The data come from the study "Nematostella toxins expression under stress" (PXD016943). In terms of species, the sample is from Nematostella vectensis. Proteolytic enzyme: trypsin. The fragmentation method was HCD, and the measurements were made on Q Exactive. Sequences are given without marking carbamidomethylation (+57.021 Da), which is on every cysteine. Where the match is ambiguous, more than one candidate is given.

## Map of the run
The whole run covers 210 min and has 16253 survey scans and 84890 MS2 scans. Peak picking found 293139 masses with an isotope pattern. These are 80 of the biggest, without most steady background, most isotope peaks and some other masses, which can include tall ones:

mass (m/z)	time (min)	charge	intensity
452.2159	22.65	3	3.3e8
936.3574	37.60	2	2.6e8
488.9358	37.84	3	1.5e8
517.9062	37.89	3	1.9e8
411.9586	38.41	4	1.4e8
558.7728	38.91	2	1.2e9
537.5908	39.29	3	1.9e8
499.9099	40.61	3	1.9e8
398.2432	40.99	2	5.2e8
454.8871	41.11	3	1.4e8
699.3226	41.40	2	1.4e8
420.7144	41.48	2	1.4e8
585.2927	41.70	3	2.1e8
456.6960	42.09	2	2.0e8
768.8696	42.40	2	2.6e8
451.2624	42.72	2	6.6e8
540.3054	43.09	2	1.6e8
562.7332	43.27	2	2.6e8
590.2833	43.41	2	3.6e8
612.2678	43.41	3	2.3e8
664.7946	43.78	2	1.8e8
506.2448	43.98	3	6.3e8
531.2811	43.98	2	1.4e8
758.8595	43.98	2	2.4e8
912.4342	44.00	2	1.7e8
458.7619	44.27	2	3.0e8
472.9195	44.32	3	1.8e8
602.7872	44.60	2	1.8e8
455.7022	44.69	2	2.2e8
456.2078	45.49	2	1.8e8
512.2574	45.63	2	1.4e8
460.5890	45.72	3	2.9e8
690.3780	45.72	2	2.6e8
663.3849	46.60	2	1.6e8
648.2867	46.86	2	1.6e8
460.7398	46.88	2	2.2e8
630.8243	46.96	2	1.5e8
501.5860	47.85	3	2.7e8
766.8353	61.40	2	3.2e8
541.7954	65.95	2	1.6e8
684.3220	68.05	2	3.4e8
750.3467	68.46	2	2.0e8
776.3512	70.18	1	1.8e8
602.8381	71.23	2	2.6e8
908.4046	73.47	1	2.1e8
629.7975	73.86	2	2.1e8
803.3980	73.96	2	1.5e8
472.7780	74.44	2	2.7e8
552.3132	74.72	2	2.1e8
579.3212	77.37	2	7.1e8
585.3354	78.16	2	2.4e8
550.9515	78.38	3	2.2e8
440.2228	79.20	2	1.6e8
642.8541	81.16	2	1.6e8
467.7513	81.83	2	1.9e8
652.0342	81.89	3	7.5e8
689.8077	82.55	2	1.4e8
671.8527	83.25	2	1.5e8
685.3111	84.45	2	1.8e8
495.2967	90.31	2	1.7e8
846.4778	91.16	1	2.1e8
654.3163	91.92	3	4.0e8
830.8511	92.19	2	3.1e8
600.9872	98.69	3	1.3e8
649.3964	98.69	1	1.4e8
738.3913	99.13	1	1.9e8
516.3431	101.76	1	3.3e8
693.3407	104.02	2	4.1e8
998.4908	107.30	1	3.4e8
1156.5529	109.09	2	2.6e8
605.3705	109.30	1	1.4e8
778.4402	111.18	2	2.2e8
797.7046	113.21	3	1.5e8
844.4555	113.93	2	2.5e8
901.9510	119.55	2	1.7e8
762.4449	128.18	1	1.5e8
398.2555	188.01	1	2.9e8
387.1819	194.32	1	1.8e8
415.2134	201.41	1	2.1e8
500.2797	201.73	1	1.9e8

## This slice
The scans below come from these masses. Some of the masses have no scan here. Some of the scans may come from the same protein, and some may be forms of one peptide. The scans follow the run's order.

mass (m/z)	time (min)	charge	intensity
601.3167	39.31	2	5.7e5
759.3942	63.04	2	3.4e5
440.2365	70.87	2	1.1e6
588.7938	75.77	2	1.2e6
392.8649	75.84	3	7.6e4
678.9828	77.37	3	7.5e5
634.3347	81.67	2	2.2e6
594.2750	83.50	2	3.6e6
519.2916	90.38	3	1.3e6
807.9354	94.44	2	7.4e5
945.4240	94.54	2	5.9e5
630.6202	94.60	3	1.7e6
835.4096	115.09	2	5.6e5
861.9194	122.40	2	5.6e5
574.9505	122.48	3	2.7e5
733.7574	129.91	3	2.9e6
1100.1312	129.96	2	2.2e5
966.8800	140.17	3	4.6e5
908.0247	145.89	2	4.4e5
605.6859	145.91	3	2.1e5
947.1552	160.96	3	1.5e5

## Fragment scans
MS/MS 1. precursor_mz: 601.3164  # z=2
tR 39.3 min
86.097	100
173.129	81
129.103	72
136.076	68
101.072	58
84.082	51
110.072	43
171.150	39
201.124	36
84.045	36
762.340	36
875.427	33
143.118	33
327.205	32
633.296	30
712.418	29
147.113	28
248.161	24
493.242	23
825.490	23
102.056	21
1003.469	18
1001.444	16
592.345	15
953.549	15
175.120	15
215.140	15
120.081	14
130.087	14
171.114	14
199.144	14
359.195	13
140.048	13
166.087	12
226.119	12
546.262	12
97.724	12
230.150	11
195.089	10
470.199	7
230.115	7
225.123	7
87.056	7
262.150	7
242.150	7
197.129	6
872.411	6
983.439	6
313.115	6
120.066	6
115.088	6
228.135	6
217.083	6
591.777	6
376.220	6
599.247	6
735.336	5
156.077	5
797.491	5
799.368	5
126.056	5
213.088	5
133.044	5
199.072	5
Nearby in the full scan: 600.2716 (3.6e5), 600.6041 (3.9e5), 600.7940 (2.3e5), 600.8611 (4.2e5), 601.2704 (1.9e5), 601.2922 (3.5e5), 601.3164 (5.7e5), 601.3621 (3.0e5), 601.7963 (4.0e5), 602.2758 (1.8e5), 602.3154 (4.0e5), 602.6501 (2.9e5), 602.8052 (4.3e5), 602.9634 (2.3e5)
Annotated peaks:
175.12 → y1 +R
546.26 → y5
633.30 → y6 +S
762.34 → y7 +E
875.43 → y8 +I
1003.47 → y9 +Q
199.14 → b2 +VV
327.21 → b3 +Q
493.24 → y9-H2O^2+
171.15 → a2
84.05 → immonium E-H2O
86.10 → immonium L/I
101.07 → immonium Q
102.06 → immonium E
Best hit: VVQIESGEGQR (99%)

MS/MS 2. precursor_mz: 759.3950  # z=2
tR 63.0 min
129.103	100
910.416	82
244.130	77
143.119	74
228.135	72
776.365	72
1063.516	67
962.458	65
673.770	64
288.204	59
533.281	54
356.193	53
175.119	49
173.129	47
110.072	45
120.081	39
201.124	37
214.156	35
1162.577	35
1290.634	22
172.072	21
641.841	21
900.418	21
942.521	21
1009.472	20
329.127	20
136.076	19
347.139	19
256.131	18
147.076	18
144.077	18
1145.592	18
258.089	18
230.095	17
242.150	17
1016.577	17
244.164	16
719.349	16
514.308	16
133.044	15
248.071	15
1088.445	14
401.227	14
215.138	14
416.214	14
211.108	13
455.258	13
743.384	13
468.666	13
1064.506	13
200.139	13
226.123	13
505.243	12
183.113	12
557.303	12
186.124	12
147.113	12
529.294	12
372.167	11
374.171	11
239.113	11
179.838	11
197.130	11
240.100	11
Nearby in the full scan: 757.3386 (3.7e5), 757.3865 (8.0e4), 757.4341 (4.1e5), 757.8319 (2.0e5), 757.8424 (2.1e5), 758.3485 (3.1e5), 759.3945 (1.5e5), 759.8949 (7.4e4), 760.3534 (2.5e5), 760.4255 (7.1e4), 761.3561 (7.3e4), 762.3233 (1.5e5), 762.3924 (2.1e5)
Annotated peaks:
175.12 → y1 +R
533.28 → y4 +PNF
719.35 → y6 +GE
776.37 → y7 +G
962.46 → y9 +SV
1063.52 → y10 +T
1162.58 → y11 +V
1290.63 → y12 +Q
228.14 → b2 +VQ
356.19 → b3 +Q
455.26 → b4 +V
211.11 → b2-NH3
200.14 → a2
244.13 → int(SVG)
416.21 → int(QVTS)
120.08 → immonium F
Best hit: VQQVTSVGGEPNFR (99%)

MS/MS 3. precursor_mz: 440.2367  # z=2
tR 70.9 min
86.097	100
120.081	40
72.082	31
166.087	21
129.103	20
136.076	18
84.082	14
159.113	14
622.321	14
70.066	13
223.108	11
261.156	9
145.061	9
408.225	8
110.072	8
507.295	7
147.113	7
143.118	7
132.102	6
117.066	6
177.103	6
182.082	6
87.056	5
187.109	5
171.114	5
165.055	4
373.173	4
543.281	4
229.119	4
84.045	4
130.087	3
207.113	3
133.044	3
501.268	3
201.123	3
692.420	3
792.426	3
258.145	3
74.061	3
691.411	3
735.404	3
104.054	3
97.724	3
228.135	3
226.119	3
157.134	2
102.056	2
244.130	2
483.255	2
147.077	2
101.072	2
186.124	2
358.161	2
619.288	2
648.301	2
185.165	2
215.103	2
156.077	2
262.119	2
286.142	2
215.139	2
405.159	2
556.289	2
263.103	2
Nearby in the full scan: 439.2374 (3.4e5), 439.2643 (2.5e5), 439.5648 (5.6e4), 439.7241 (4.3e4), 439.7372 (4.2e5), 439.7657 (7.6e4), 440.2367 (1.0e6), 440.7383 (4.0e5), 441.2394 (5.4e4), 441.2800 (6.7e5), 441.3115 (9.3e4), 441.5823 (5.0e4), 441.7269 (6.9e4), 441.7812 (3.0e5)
Annotated peaks:
147.11 → y1 +K
261.16 → y2 +N
408.23 → y3 +F
507.30 → y4 +V
622.32 → y5 +D
735.40 → y6 +L
792.43 → y7 +G
145.06 → b2 +SG
258.15 → b3 +L
373.17 → b4 +D
129.10 → y1-H2O
130.09 → y1-NH3
244.13 → y2-NH3
117.07 → a2
143.12 → int(GL-CO)
171.11 → int(GL)
187.11 → int(DV-CO)
201.12 → int(LD-CO)
215.10 → int(DV)
229.12 → int(LD)
262.12 → int(FN)
286.14 → int(GLD)
72.08 → immonium V
84.08 → immonium K-NH3
86.10 → immonium L/I
87.06 → immonium N
120.08 → immonium F
Best hit: SGLDVFNK (99%)

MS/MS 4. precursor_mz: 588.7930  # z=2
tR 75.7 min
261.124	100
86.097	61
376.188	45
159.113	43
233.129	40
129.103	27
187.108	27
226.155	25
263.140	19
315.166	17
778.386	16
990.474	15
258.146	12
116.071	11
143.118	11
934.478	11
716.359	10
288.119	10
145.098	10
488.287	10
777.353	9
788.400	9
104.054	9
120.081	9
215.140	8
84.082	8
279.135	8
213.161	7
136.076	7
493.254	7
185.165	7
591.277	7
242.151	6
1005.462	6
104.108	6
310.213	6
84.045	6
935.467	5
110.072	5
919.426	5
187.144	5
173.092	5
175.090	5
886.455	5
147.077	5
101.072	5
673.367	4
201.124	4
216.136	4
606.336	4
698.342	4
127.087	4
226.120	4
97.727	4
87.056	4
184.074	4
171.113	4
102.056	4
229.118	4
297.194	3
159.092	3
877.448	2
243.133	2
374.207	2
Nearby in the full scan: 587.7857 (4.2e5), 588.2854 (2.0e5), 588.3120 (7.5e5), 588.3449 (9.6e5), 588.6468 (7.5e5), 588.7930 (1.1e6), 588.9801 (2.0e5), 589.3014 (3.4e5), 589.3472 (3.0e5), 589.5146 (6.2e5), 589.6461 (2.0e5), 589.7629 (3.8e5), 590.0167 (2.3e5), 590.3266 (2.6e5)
Annotated peaks:
263.14 → y2 +PF
488.29 → y4 +PK
673.37 → y6 +NA
788.40 → y7 +D
919.43 → y8 +M
990.47 → y9 +A
187.11 → b2 +SV
258.15 → b3 +A
374.21 → y3-NH3
159.11 → a2
297.19 → int(APK)
84.08 → immonium K-NH3
87.06 → immonium N
104.05 → immonium M
120.08 → immonium F
Best hit: SVAMDNAPKPF (99%)

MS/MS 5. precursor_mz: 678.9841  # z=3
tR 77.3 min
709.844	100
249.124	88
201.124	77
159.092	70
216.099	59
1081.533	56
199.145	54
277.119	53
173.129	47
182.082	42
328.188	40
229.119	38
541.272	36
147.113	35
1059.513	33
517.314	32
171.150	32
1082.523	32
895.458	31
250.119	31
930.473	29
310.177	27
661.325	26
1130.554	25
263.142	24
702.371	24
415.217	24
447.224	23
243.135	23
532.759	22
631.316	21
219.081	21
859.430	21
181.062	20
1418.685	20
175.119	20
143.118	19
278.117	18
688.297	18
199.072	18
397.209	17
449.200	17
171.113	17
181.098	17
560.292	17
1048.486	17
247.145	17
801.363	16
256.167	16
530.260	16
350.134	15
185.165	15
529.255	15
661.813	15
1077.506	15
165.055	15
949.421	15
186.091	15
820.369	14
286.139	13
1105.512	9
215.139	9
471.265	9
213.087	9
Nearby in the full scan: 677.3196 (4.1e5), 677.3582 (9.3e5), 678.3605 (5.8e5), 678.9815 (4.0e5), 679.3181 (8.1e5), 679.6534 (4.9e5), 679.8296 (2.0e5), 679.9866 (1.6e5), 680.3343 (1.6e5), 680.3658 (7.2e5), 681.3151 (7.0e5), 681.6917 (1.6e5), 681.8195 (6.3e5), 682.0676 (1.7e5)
Annotated peaks:
147.11 → y1 +K
801.36 → y6
1077.51 → y8 +YI
661.33 → y10^2+ +PF
1418.69 → y11 +P
709.84 → y11^2+
216.10 → b2 +SQ
1059.51 → y8-H2O
530.26 → y8-H2O^2+
199.07 → b2-NH3
Best hit: SQTNGEPPFYIEVHCEK (90%)

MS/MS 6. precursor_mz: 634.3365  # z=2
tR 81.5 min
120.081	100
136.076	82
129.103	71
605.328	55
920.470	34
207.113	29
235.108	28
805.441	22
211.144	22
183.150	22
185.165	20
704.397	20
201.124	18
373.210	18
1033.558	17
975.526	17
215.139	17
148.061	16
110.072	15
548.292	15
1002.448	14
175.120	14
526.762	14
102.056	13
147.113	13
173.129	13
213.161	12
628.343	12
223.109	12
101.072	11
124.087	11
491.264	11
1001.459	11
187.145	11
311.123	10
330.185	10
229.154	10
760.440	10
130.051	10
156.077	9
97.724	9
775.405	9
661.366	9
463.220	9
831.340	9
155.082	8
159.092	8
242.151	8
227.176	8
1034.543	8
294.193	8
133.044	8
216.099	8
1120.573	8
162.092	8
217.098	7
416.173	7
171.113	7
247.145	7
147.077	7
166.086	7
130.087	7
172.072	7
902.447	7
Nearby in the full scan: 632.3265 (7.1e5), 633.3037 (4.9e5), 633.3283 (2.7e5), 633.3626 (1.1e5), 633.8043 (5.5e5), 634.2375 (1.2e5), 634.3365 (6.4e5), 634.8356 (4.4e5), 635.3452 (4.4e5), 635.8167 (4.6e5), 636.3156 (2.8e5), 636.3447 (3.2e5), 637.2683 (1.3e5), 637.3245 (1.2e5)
Annotated peaks:
147.11 → y1 +K
605.33 → y7
704.40 → y8 +V
805.44 → y9 +T
920.47 → y10 +D
1033.56 → y11 +L
235.11 → b2 +FS
463.22 → b4 +LD
129.10 → y1-H2O
130.09 → y1-NH3
217.10 → b2-H2O
330.19 → b3-H2O
207.11 → a2
120.08 → immonium F
Best hit: FSLDTVGSGGSIK (99%)

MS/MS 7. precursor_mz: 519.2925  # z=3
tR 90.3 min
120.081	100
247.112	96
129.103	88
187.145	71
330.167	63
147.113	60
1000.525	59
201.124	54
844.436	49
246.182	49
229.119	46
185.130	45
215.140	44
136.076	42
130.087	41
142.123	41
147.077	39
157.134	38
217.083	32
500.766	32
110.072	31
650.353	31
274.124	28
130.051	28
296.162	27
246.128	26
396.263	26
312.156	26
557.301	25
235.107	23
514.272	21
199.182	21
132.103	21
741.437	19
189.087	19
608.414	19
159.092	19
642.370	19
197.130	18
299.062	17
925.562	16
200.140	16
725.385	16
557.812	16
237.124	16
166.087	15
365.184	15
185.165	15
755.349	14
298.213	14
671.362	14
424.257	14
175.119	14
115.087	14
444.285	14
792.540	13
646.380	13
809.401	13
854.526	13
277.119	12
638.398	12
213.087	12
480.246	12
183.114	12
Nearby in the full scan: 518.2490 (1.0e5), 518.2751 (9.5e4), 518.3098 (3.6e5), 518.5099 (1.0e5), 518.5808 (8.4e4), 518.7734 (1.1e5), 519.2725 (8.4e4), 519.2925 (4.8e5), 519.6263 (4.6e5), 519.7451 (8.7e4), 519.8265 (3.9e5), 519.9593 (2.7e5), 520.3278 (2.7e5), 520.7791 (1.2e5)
Annotated peaks:
147.11 → y1 +K
246.18 → y2 +V
650.35 → y6
844.44 → y8 +GH
1000.53 → y10 +GV
500.77 → y10^2+
671.36 → y13^2+ +DLI
215.14 → b2 +IT
330.17 → b3 +D
129.10 → y1-H2O
130.09 → y1-NH3
197.13 → b2-H2O
312.16 → b3-H2O
187.15 → a2
110.07 → immonium H
120.08 → immonium F
Best hit: ITDLIGVGHGAFEVK (99%)

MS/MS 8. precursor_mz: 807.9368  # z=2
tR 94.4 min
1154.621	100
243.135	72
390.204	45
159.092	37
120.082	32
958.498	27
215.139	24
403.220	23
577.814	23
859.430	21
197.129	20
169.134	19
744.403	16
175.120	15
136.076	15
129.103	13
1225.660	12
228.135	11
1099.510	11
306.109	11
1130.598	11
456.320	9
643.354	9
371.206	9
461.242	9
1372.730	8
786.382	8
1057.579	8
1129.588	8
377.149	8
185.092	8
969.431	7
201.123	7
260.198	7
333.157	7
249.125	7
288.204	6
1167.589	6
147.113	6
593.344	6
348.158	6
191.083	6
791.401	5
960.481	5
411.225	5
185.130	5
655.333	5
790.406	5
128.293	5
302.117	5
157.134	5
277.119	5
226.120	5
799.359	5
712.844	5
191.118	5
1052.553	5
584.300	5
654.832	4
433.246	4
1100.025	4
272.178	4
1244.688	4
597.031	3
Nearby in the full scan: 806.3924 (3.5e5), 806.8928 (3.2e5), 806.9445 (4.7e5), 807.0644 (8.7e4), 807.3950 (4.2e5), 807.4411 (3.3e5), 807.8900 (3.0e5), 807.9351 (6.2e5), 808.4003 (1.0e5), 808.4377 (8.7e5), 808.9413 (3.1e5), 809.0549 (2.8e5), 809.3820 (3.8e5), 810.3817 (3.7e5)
Annotated peaks:
175.12 → y1 +R
643.35 → y6
744.40 → y7 +T
859.43 → y8 +D
958.50 → y9 +V
1154.62 → y11 +PV
577.81 → y11^2+
1225.66 → y12 +A
1372.73 → y13 +F
243.14 → b2 +IE
390.20 → b3 +F
461.24 → b4 +A
215.14 → a2
433.25 → a4
169.13 → int(PV-CO)
197.13 → int(PV)
249.13 → int(EF-CO)
277.12 → int(EF)
348.16 → int(EFA)
411.23 → int(PVVD)
120.08 → immonium F
Best hit: IEFAPVVDTTNGPVR (99%)

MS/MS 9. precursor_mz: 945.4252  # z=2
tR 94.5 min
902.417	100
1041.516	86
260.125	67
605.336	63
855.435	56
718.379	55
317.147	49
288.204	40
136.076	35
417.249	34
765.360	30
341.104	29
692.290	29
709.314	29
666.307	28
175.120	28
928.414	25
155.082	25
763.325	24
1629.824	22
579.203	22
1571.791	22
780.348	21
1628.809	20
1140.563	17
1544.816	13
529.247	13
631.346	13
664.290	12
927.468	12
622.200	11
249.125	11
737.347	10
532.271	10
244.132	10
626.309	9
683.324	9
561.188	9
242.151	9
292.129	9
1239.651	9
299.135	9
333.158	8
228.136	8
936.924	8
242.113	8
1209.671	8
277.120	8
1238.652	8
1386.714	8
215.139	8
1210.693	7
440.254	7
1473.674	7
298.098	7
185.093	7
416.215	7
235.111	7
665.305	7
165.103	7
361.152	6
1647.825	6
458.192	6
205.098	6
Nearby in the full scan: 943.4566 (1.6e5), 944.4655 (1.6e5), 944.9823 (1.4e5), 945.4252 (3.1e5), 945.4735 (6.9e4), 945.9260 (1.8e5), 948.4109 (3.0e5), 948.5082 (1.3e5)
Annotated peaks:
175.12 → y1 +R
288.20 → y2 +I
417.25 → y3 +E
532.27 → y4 +D
631.35 → y5 +V
718.38 → y6 +S
855.44 → y7 +H
1041.52 → y8 +W
277.12 → b2 +FE
622.20 → b5 +DDD
626.31 → y10-NH3^2+
683.32 → y11-H2O^2+
249.13 → a2
936.92 → p-NH3^2+
458.19 → int(DDQV)
Best hit: FEDDDQVWHSVDEIR (99%)

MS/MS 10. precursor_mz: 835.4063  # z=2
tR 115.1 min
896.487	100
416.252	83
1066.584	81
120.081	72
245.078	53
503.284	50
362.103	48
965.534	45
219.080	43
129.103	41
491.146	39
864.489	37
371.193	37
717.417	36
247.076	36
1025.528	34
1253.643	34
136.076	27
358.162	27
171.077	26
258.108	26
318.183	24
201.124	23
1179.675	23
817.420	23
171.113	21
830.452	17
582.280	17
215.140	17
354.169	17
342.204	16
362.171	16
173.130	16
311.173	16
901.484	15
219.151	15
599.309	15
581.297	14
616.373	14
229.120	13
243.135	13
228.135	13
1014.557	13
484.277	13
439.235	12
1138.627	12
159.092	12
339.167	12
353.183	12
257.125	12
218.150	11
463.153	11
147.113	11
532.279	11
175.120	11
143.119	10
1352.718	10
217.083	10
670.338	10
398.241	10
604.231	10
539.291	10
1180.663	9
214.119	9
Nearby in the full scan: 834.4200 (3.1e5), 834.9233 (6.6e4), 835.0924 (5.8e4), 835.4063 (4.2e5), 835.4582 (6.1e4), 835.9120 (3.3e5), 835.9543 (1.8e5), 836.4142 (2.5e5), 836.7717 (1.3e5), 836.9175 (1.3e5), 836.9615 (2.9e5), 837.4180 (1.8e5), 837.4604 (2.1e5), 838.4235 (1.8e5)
Annotated peaks:
147.11 → y1 +K
218.15 → y2 +A
416.25 → y4 +PT
503.28 → y5 +S
616.37 → y6 +L
717.42 → y7 +T
864.49 → y8 +F
965.53 → y9 +T
1066.58 → y10 +T
1179.68 → y11 +L
247.08 → b2 +DM
362.10 → b3 +D
491.15 → b4 +E
604.23 → b5 +L
129.10 → y1-H2O
201.12 → y2-NH3
398.24 → y4-H2O
219.08 → a2
463.15 → a4
215.14 → int(LT)
217.08 → int(DE-CO)
243.14 → int(EL)
245.08 → int(DE)
358.16 → int(DEL)
120.08 → immonium F
Best hit: DMDELTTFTLSPTAK (99%)

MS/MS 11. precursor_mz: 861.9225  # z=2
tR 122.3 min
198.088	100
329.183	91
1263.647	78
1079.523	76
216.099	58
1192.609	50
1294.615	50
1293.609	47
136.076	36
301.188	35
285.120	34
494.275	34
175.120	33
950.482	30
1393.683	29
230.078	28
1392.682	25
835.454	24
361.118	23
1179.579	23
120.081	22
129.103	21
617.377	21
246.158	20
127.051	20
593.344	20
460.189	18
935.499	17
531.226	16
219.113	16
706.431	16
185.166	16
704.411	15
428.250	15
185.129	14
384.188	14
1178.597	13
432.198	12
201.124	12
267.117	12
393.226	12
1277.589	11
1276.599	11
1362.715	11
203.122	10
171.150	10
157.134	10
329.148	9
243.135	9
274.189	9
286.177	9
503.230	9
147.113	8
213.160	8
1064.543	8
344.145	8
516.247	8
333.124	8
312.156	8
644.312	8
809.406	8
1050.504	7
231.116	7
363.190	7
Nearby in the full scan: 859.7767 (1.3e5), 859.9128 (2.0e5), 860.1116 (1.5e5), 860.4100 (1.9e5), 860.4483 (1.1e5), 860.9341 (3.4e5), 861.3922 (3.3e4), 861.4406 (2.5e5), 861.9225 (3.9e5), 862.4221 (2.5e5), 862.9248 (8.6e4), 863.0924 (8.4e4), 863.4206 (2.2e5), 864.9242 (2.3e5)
Annotated peaks:
175.12 → y1 +R
274.19 → y2 +V
617.38 → y5 +PFV
704.41 → y6 +S
835.45 → y7 +M
950.48 → y8 +D
1079.52 → y9 +E
1192.61 → y10 +I
1263.65 → y11 +A
1362.72 → y12 +V
230.08 → b3 +GGD
361.12 → b4 +M
460.19 → b5 +V
531.23 → b6 +A
644.31 → b7 +I
333.12 → a4
503.23 → a6
120.08 → immonium F
Best hit: GGDMVAIEDMSPFVVR (99%)

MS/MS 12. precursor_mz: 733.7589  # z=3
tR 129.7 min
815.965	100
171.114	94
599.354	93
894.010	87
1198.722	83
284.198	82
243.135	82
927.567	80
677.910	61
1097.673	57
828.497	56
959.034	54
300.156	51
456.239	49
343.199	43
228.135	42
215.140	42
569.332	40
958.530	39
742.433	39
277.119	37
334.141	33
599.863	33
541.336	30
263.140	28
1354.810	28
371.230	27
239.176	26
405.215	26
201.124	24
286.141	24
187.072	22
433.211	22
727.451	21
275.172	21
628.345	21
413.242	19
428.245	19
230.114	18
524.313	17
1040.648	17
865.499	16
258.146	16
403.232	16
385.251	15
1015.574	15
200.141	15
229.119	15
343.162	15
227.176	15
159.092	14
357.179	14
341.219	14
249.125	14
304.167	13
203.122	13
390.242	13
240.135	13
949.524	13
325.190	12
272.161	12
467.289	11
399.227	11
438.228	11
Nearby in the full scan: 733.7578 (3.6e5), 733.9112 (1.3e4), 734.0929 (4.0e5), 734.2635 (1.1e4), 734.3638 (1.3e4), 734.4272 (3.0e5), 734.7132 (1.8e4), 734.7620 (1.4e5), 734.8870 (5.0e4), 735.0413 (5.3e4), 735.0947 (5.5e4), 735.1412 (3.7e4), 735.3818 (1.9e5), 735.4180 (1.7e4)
Annotated peaks:
275.17 → y3 +GAK
403.23 → y4 +Q
599.35 → y6 +PV
727.45 → y7 +K
828.50 → y8 +T
927.57 → y9 +V
1040.65 → y10 +I
1097.67 → y11 +G
1198.72 → y12 +T
599.86 → y12^2+
1354.81 → y14 +GV
677.91 → y14^2+
742.43 → y15^2+ +E
815.97 → y16^2+ +F
865.50 → y17^2+ +V
894.01 → y18^2+ +G
958.53 → y19^2+ +E
171.11 → b2 +GL
284.20 → b3 +L
413.24 → b4 +E
569.33 → b6 +GV
200.14 → y2-H2O
201.12 → y2-NH3
258.15 → y3-NH3
949.52 → y19-H2O^2+
541.34 → a6
187.07 → int(EG)
215.14 → int(LE-CO)
227.18 → int(LL)
228.14 → int(VQ)
243.14 → int(LE)
249.13 → int(FE-CO)
272.16 → int(TGI)
277.12 → int(FE)
286.14 → int(EGV)
300.16 → int(LEG)
304.17 → int(GVF)
325.19 → int(PVQ)
334.14 → int(FEG)
371.23 → int(VTGI)
399.23 → int(LEGV)
433.21 → int(EGVF)
959.03 → y19^2+ 13C
Best hit: GLLEGVFEGVTGIVTKPVQGAK (99%)

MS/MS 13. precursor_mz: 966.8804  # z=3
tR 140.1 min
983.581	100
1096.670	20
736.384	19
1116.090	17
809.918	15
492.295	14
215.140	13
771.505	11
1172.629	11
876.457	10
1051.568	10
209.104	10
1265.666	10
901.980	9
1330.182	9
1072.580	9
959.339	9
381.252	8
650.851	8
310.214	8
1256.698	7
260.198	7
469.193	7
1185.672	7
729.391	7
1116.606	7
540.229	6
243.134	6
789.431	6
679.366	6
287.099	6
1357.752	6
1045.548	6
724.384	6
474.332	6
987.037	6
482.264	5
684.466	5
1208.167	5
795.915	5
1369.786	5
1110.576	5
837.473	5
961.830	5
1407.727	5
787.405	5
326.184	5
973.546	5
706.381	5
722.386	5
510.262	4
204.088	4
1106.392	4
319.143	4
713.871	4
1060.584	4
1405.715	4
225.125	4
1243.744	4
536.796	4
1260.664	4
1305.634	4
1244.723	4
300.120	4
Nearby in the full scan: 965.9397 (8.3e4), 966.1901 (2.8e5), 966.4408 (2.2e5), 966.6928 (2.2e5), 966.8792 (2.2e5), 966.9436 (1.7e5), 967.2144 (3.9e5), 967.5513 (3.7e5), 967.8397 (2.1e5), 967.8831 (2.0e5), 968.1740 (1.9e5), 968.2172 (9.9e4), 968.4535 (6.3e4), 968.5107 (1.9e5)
Annotated peaks:
260.20 → y2 +LK
474.33 → y4 +TL
684.47 → y6 +PI
771.51 → y7 +S
983.58 → y9 +PD
492.30 → y9^2+
1096.67 → y10 +L
1243.74 → y11 +F
1357.75 → y26^2+
381.25 → b4
973.55 → b10
1060.58 → b11 +S
1256.70 → b13 +PV
1369.79 → b14 +I
901.98 → b18^2+
287.10 → int(DGN)
300.12 → int(PDS)
310.21 → int(IPV)
319.14 → int(GNF)
482.26 → int(PVIGD)
510.26 → int(PDSPI)
Best hit: AIPVIGDGHISPVIDGNFLPDSPITLLK (90%)

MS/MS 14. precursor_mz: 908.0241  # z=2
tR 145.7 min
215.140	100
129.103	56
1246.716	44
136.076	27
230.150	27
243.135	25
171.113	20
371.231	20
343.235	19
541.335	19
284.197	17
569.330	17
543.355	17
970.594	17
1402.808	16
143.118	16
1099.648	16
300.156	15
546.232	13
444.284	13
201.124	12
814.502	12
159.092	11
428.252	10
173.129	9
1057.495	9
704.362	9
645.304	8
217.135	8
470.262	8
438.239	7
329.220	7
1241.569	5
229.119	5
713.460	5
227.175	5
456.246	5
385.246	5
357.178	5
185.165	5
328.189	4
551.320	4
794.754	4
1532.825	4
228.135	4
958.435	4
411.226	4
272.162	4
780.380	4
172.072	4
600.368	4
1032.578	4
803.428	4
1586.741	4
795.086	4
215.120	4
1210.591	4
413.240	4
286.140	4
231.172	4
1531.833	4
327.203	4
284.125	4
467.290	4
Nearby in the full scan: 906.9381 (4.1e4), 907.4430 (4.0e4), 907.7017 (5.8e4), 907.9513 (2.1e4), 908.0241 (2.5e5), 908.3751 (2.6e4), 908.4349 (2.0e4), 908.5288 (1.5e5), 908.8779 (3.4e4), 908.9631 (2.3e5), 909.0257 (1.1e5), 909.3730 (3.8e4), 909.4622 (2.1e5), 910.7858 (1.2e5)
Compared with scan 12, this peptide measures about 384.22 Da lighter. Recurring here: that scan's b2, b3, b4 and b6. Moved by the same mass: scan 12's y6 to 215.14 (y2 here), y7 to 343.24 (y3 here), y8 to 444.28 (y4 here), y9 to 543.36 (y5 here), y11 to 713.46 (y7 here).
Annotated peaks:
215.14 → y2 +PV
343.24 → y3 +K
444.28 → y4 +T
543.36 → y5 +V
713.46 → y7 +GI
814.50 → y8 +T
970.59 → y10 +GV
1099.65 → y11 +E
1246.72 → y12 +F
1402.81 → y14 +GV
1531.83 → y15 +E
171.11 → b2 +GL
284.20 → b3 +L
413.24 → b4 +E
470.26 → b5 +G
569.33 → b6 +V
551.32 → b6-H2O
143.12 → a2
385.25 → a4
541.34 → a6
173.13 → int(VT-CO)
201.12 → int(VT)
227.18 → int(LL)
230.15 → int(TK)
243.14 → int(LE)
272.16 → int(TGI)
286.14 → int(EGV)
300.16 → int(LEG)
327.20 → int(TKP)
329.22 → int(VTK)
371.23 → int(VTGI)
1532.83 → y15 13C
Best hit: GLLEGVFEGVTGIVTKPV (99%)

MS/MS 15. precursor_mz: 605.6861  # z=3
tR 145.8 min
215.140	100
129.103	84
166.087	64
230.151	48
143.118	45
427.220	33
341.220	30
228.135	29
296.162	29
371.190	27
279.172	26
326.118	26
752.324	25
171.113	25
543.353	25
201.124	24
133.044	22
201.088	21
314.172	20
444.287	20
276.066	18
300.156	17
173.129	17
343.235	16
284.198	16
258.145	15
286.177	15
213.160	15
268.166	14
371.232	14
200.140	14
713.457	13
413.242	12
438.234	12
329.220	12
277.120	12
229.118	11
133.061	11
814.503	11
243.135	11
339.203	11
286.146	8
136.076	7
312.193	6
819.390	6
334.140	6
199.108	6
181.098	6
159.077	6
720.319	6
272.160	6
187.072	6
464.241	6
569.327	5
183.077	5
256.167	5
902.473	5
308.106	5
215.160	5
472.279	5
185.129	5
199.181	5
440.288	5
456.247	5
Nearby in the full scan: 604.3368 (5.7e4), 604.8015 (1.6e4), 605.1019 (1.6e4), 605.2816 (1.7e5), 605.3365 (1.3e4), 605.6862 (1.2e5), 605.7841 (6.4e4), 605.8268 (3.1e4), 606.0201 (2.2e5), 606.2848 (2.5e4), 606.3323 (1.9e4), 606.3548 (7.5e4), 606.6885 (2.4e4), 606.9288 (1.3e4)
The same neutral mass as scan 14, in a different charge state and at about the same time. The peaks in common include scan 14's b4, b6, y2, y3, y4, y5, y7 and y8.
Annotated peaks:
215.14 → y2 +PV
343.24 → y3 +K
444.29 → y4 +T
543.35 → y5 +V
713.46 → y7 +GI
814.50 → y8 +T
171.11 → b2 +GL
284.20 → b3 +L
413.24 → b4 +E
569.33 → b6 +GV
902.47 → b9 +FEG
143.12 → a2
258.15 → int(GVT)
272.16 → int(TGI)
300.16 → int(LEG)
329.22 → int(VTK)
334.14 → int(FEG)
371.23 → int(VTGI)
Best hit: GLLEGVFEGVTGIVTKPV (99%)

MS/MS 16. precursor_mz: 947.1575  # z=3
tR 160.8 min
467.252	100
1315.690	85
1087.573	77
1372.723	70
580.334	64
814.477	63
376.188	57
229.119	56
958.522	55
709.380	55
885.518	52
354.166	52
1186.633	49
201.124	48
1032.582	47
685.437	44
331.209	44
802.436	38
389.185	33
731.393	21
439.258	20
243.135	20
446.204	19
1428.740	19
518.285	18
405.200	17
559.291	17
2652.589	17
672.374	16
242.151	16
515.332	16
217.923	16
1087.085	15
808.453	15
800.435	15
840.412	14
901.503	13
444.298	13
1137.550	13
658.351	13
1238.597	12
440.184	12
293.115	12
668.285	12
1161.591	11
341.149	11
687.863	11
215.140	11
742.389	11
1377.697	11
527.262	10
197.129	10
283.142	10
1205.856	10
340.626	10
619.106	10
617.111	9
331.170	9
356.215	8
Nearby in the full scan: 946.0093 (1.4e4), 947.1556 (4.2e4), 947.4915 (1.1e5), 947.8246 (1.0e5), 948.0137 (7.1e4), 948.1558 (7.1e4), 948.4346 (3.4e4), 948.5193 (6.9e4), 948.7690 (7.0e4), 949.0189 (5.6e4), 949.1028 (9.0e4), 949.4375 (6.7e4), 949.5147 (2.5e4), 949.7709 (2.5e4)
Annotated peaks:
331.21 → y3 +GVR
444.30 → y4 +L
515.33 → y5 +A
685.44 → y7 +GL
814.48 → y8 +E
885.52 → y9 +A
1032.58 → y10 +F
1315.69 → y13 +PGE
658.35 → y13^2+
1372.72 → y14 +G
229.12 → b2 +DL
376.19 → b3 +F
668.29 → b5 +YE
742.39 → y15-NH3^2+
201.12 → a2
242.15 → int(GLA)
283.14 → int(QGP)
341.15 → int(GPGE)
389.19 → int(PYQ)
440.18 → int(FYE)
446.20 → int(PYQG)
559.29 → int(PYQGL)
672.37 → int(PYQGLI)
Best hit: DLFYEPYQGLIQGPGEFAEGLALGVR (90%)

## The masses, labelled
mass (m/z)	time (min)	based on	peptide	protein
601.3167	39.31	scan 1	VVQIESGEGQR	Tudor domain-containing protein (A7SP53)
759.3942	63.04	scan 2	VQQVTSVGGEPNFR	Tudor domain-containing protein (A7SP53)
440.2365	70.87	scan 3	SGLDVFNK	Tudor domain-containing protein (A7SP53)
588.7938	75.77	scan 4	SVAMDNAPKPF	Tudor domain-containing protein (A7SP53)
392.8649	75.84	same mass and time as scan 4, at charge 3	SVAMDNAPKPF	Tudor domain-containing protein (A7SP53)
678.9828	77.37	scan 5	SQTNGEPPFYIEVHCEK	Tudor domain-containing protein (A7SP53)
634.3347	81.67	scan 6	FSLDTVGSGGSIK	Tudor domain-containing protein (A7SP53)
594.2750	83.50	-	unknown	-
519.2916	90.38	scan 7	ITDLIGVGHGAFEVK	Tudor domain-containing protein (A7SP53)
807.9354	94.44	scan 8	IEFAPVVDTTNGPVR	Carboxylic ester hydrolase (A7RN08)
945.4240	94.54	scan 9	FEDDDQVWHSVDEIR	Tudor domain-containing protein (A7SP53)
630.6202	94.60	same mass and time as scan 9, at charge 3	FEDDDQVWHSVDEIR	Tudor domain-containing protein (A7SP53)
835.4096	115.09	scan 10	DMDELTTFTLSPTAK	Tudor domain-containing protein (A7SP53)
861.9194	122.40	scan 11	GGDMVAIEDMSPFVVR	Tudor domain-containing protein (A7SP53)
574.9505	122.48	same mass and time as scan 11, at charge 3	GGDMVAIEDMSPFVVR	Tudor domain-containing protein (A7SP53)
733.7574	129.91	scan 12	GLLEGVFEGVTGIVTKPVQGAK	Tudor domain-containing protein (A7SP53)
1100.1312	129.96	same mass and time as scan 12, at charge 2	GLLEGVFEGVTGIVTKPVQGAK	Tudor domain-containing protein (A7SP53)
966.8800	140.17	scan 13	AIPVIGDGHISPVIDGNFLPDSPITLLK	Carboxylic ester hydrolase (A7RN08)
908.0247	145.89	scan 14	GLLEGVFEGVTGIVTKPV	Tudor domain-containing protein (A7SP53)
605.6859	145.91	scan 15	GLLEGVFEGVTGIVTKPV	Tudor domain-containing protein (A7SP53)
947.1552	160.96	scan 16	DLFYEPYQGLIQGPGEFAEGLALGVR	Tudor domain-containing protein (A7SP53)

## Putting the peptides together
- Scans 1, 2, 3, 4, 5, 6, 7, 9, 10, 11, 12, 14, 15 and 16: 13 peptides of Tudor domain-containing protein (NEMVEDRAFT_v1g246510, A7SP53). These scans cover residues 1910-1924, 2211-2218, 2231-2246, 2345-2355, 2440-2456, 2590-2604, 2658-2670, 2875-2889, 2989-3002, 3076-3086, 3299-3324 and 3383-3404 of its 3755 residues.
- Scans 8 and 13: 2 peptides of Carboxylic ester hydrolase (NEMVEDRAFT_v1g160761, A7RN08). These scans cover residues 22-36 and 287-314 of its 582 residues.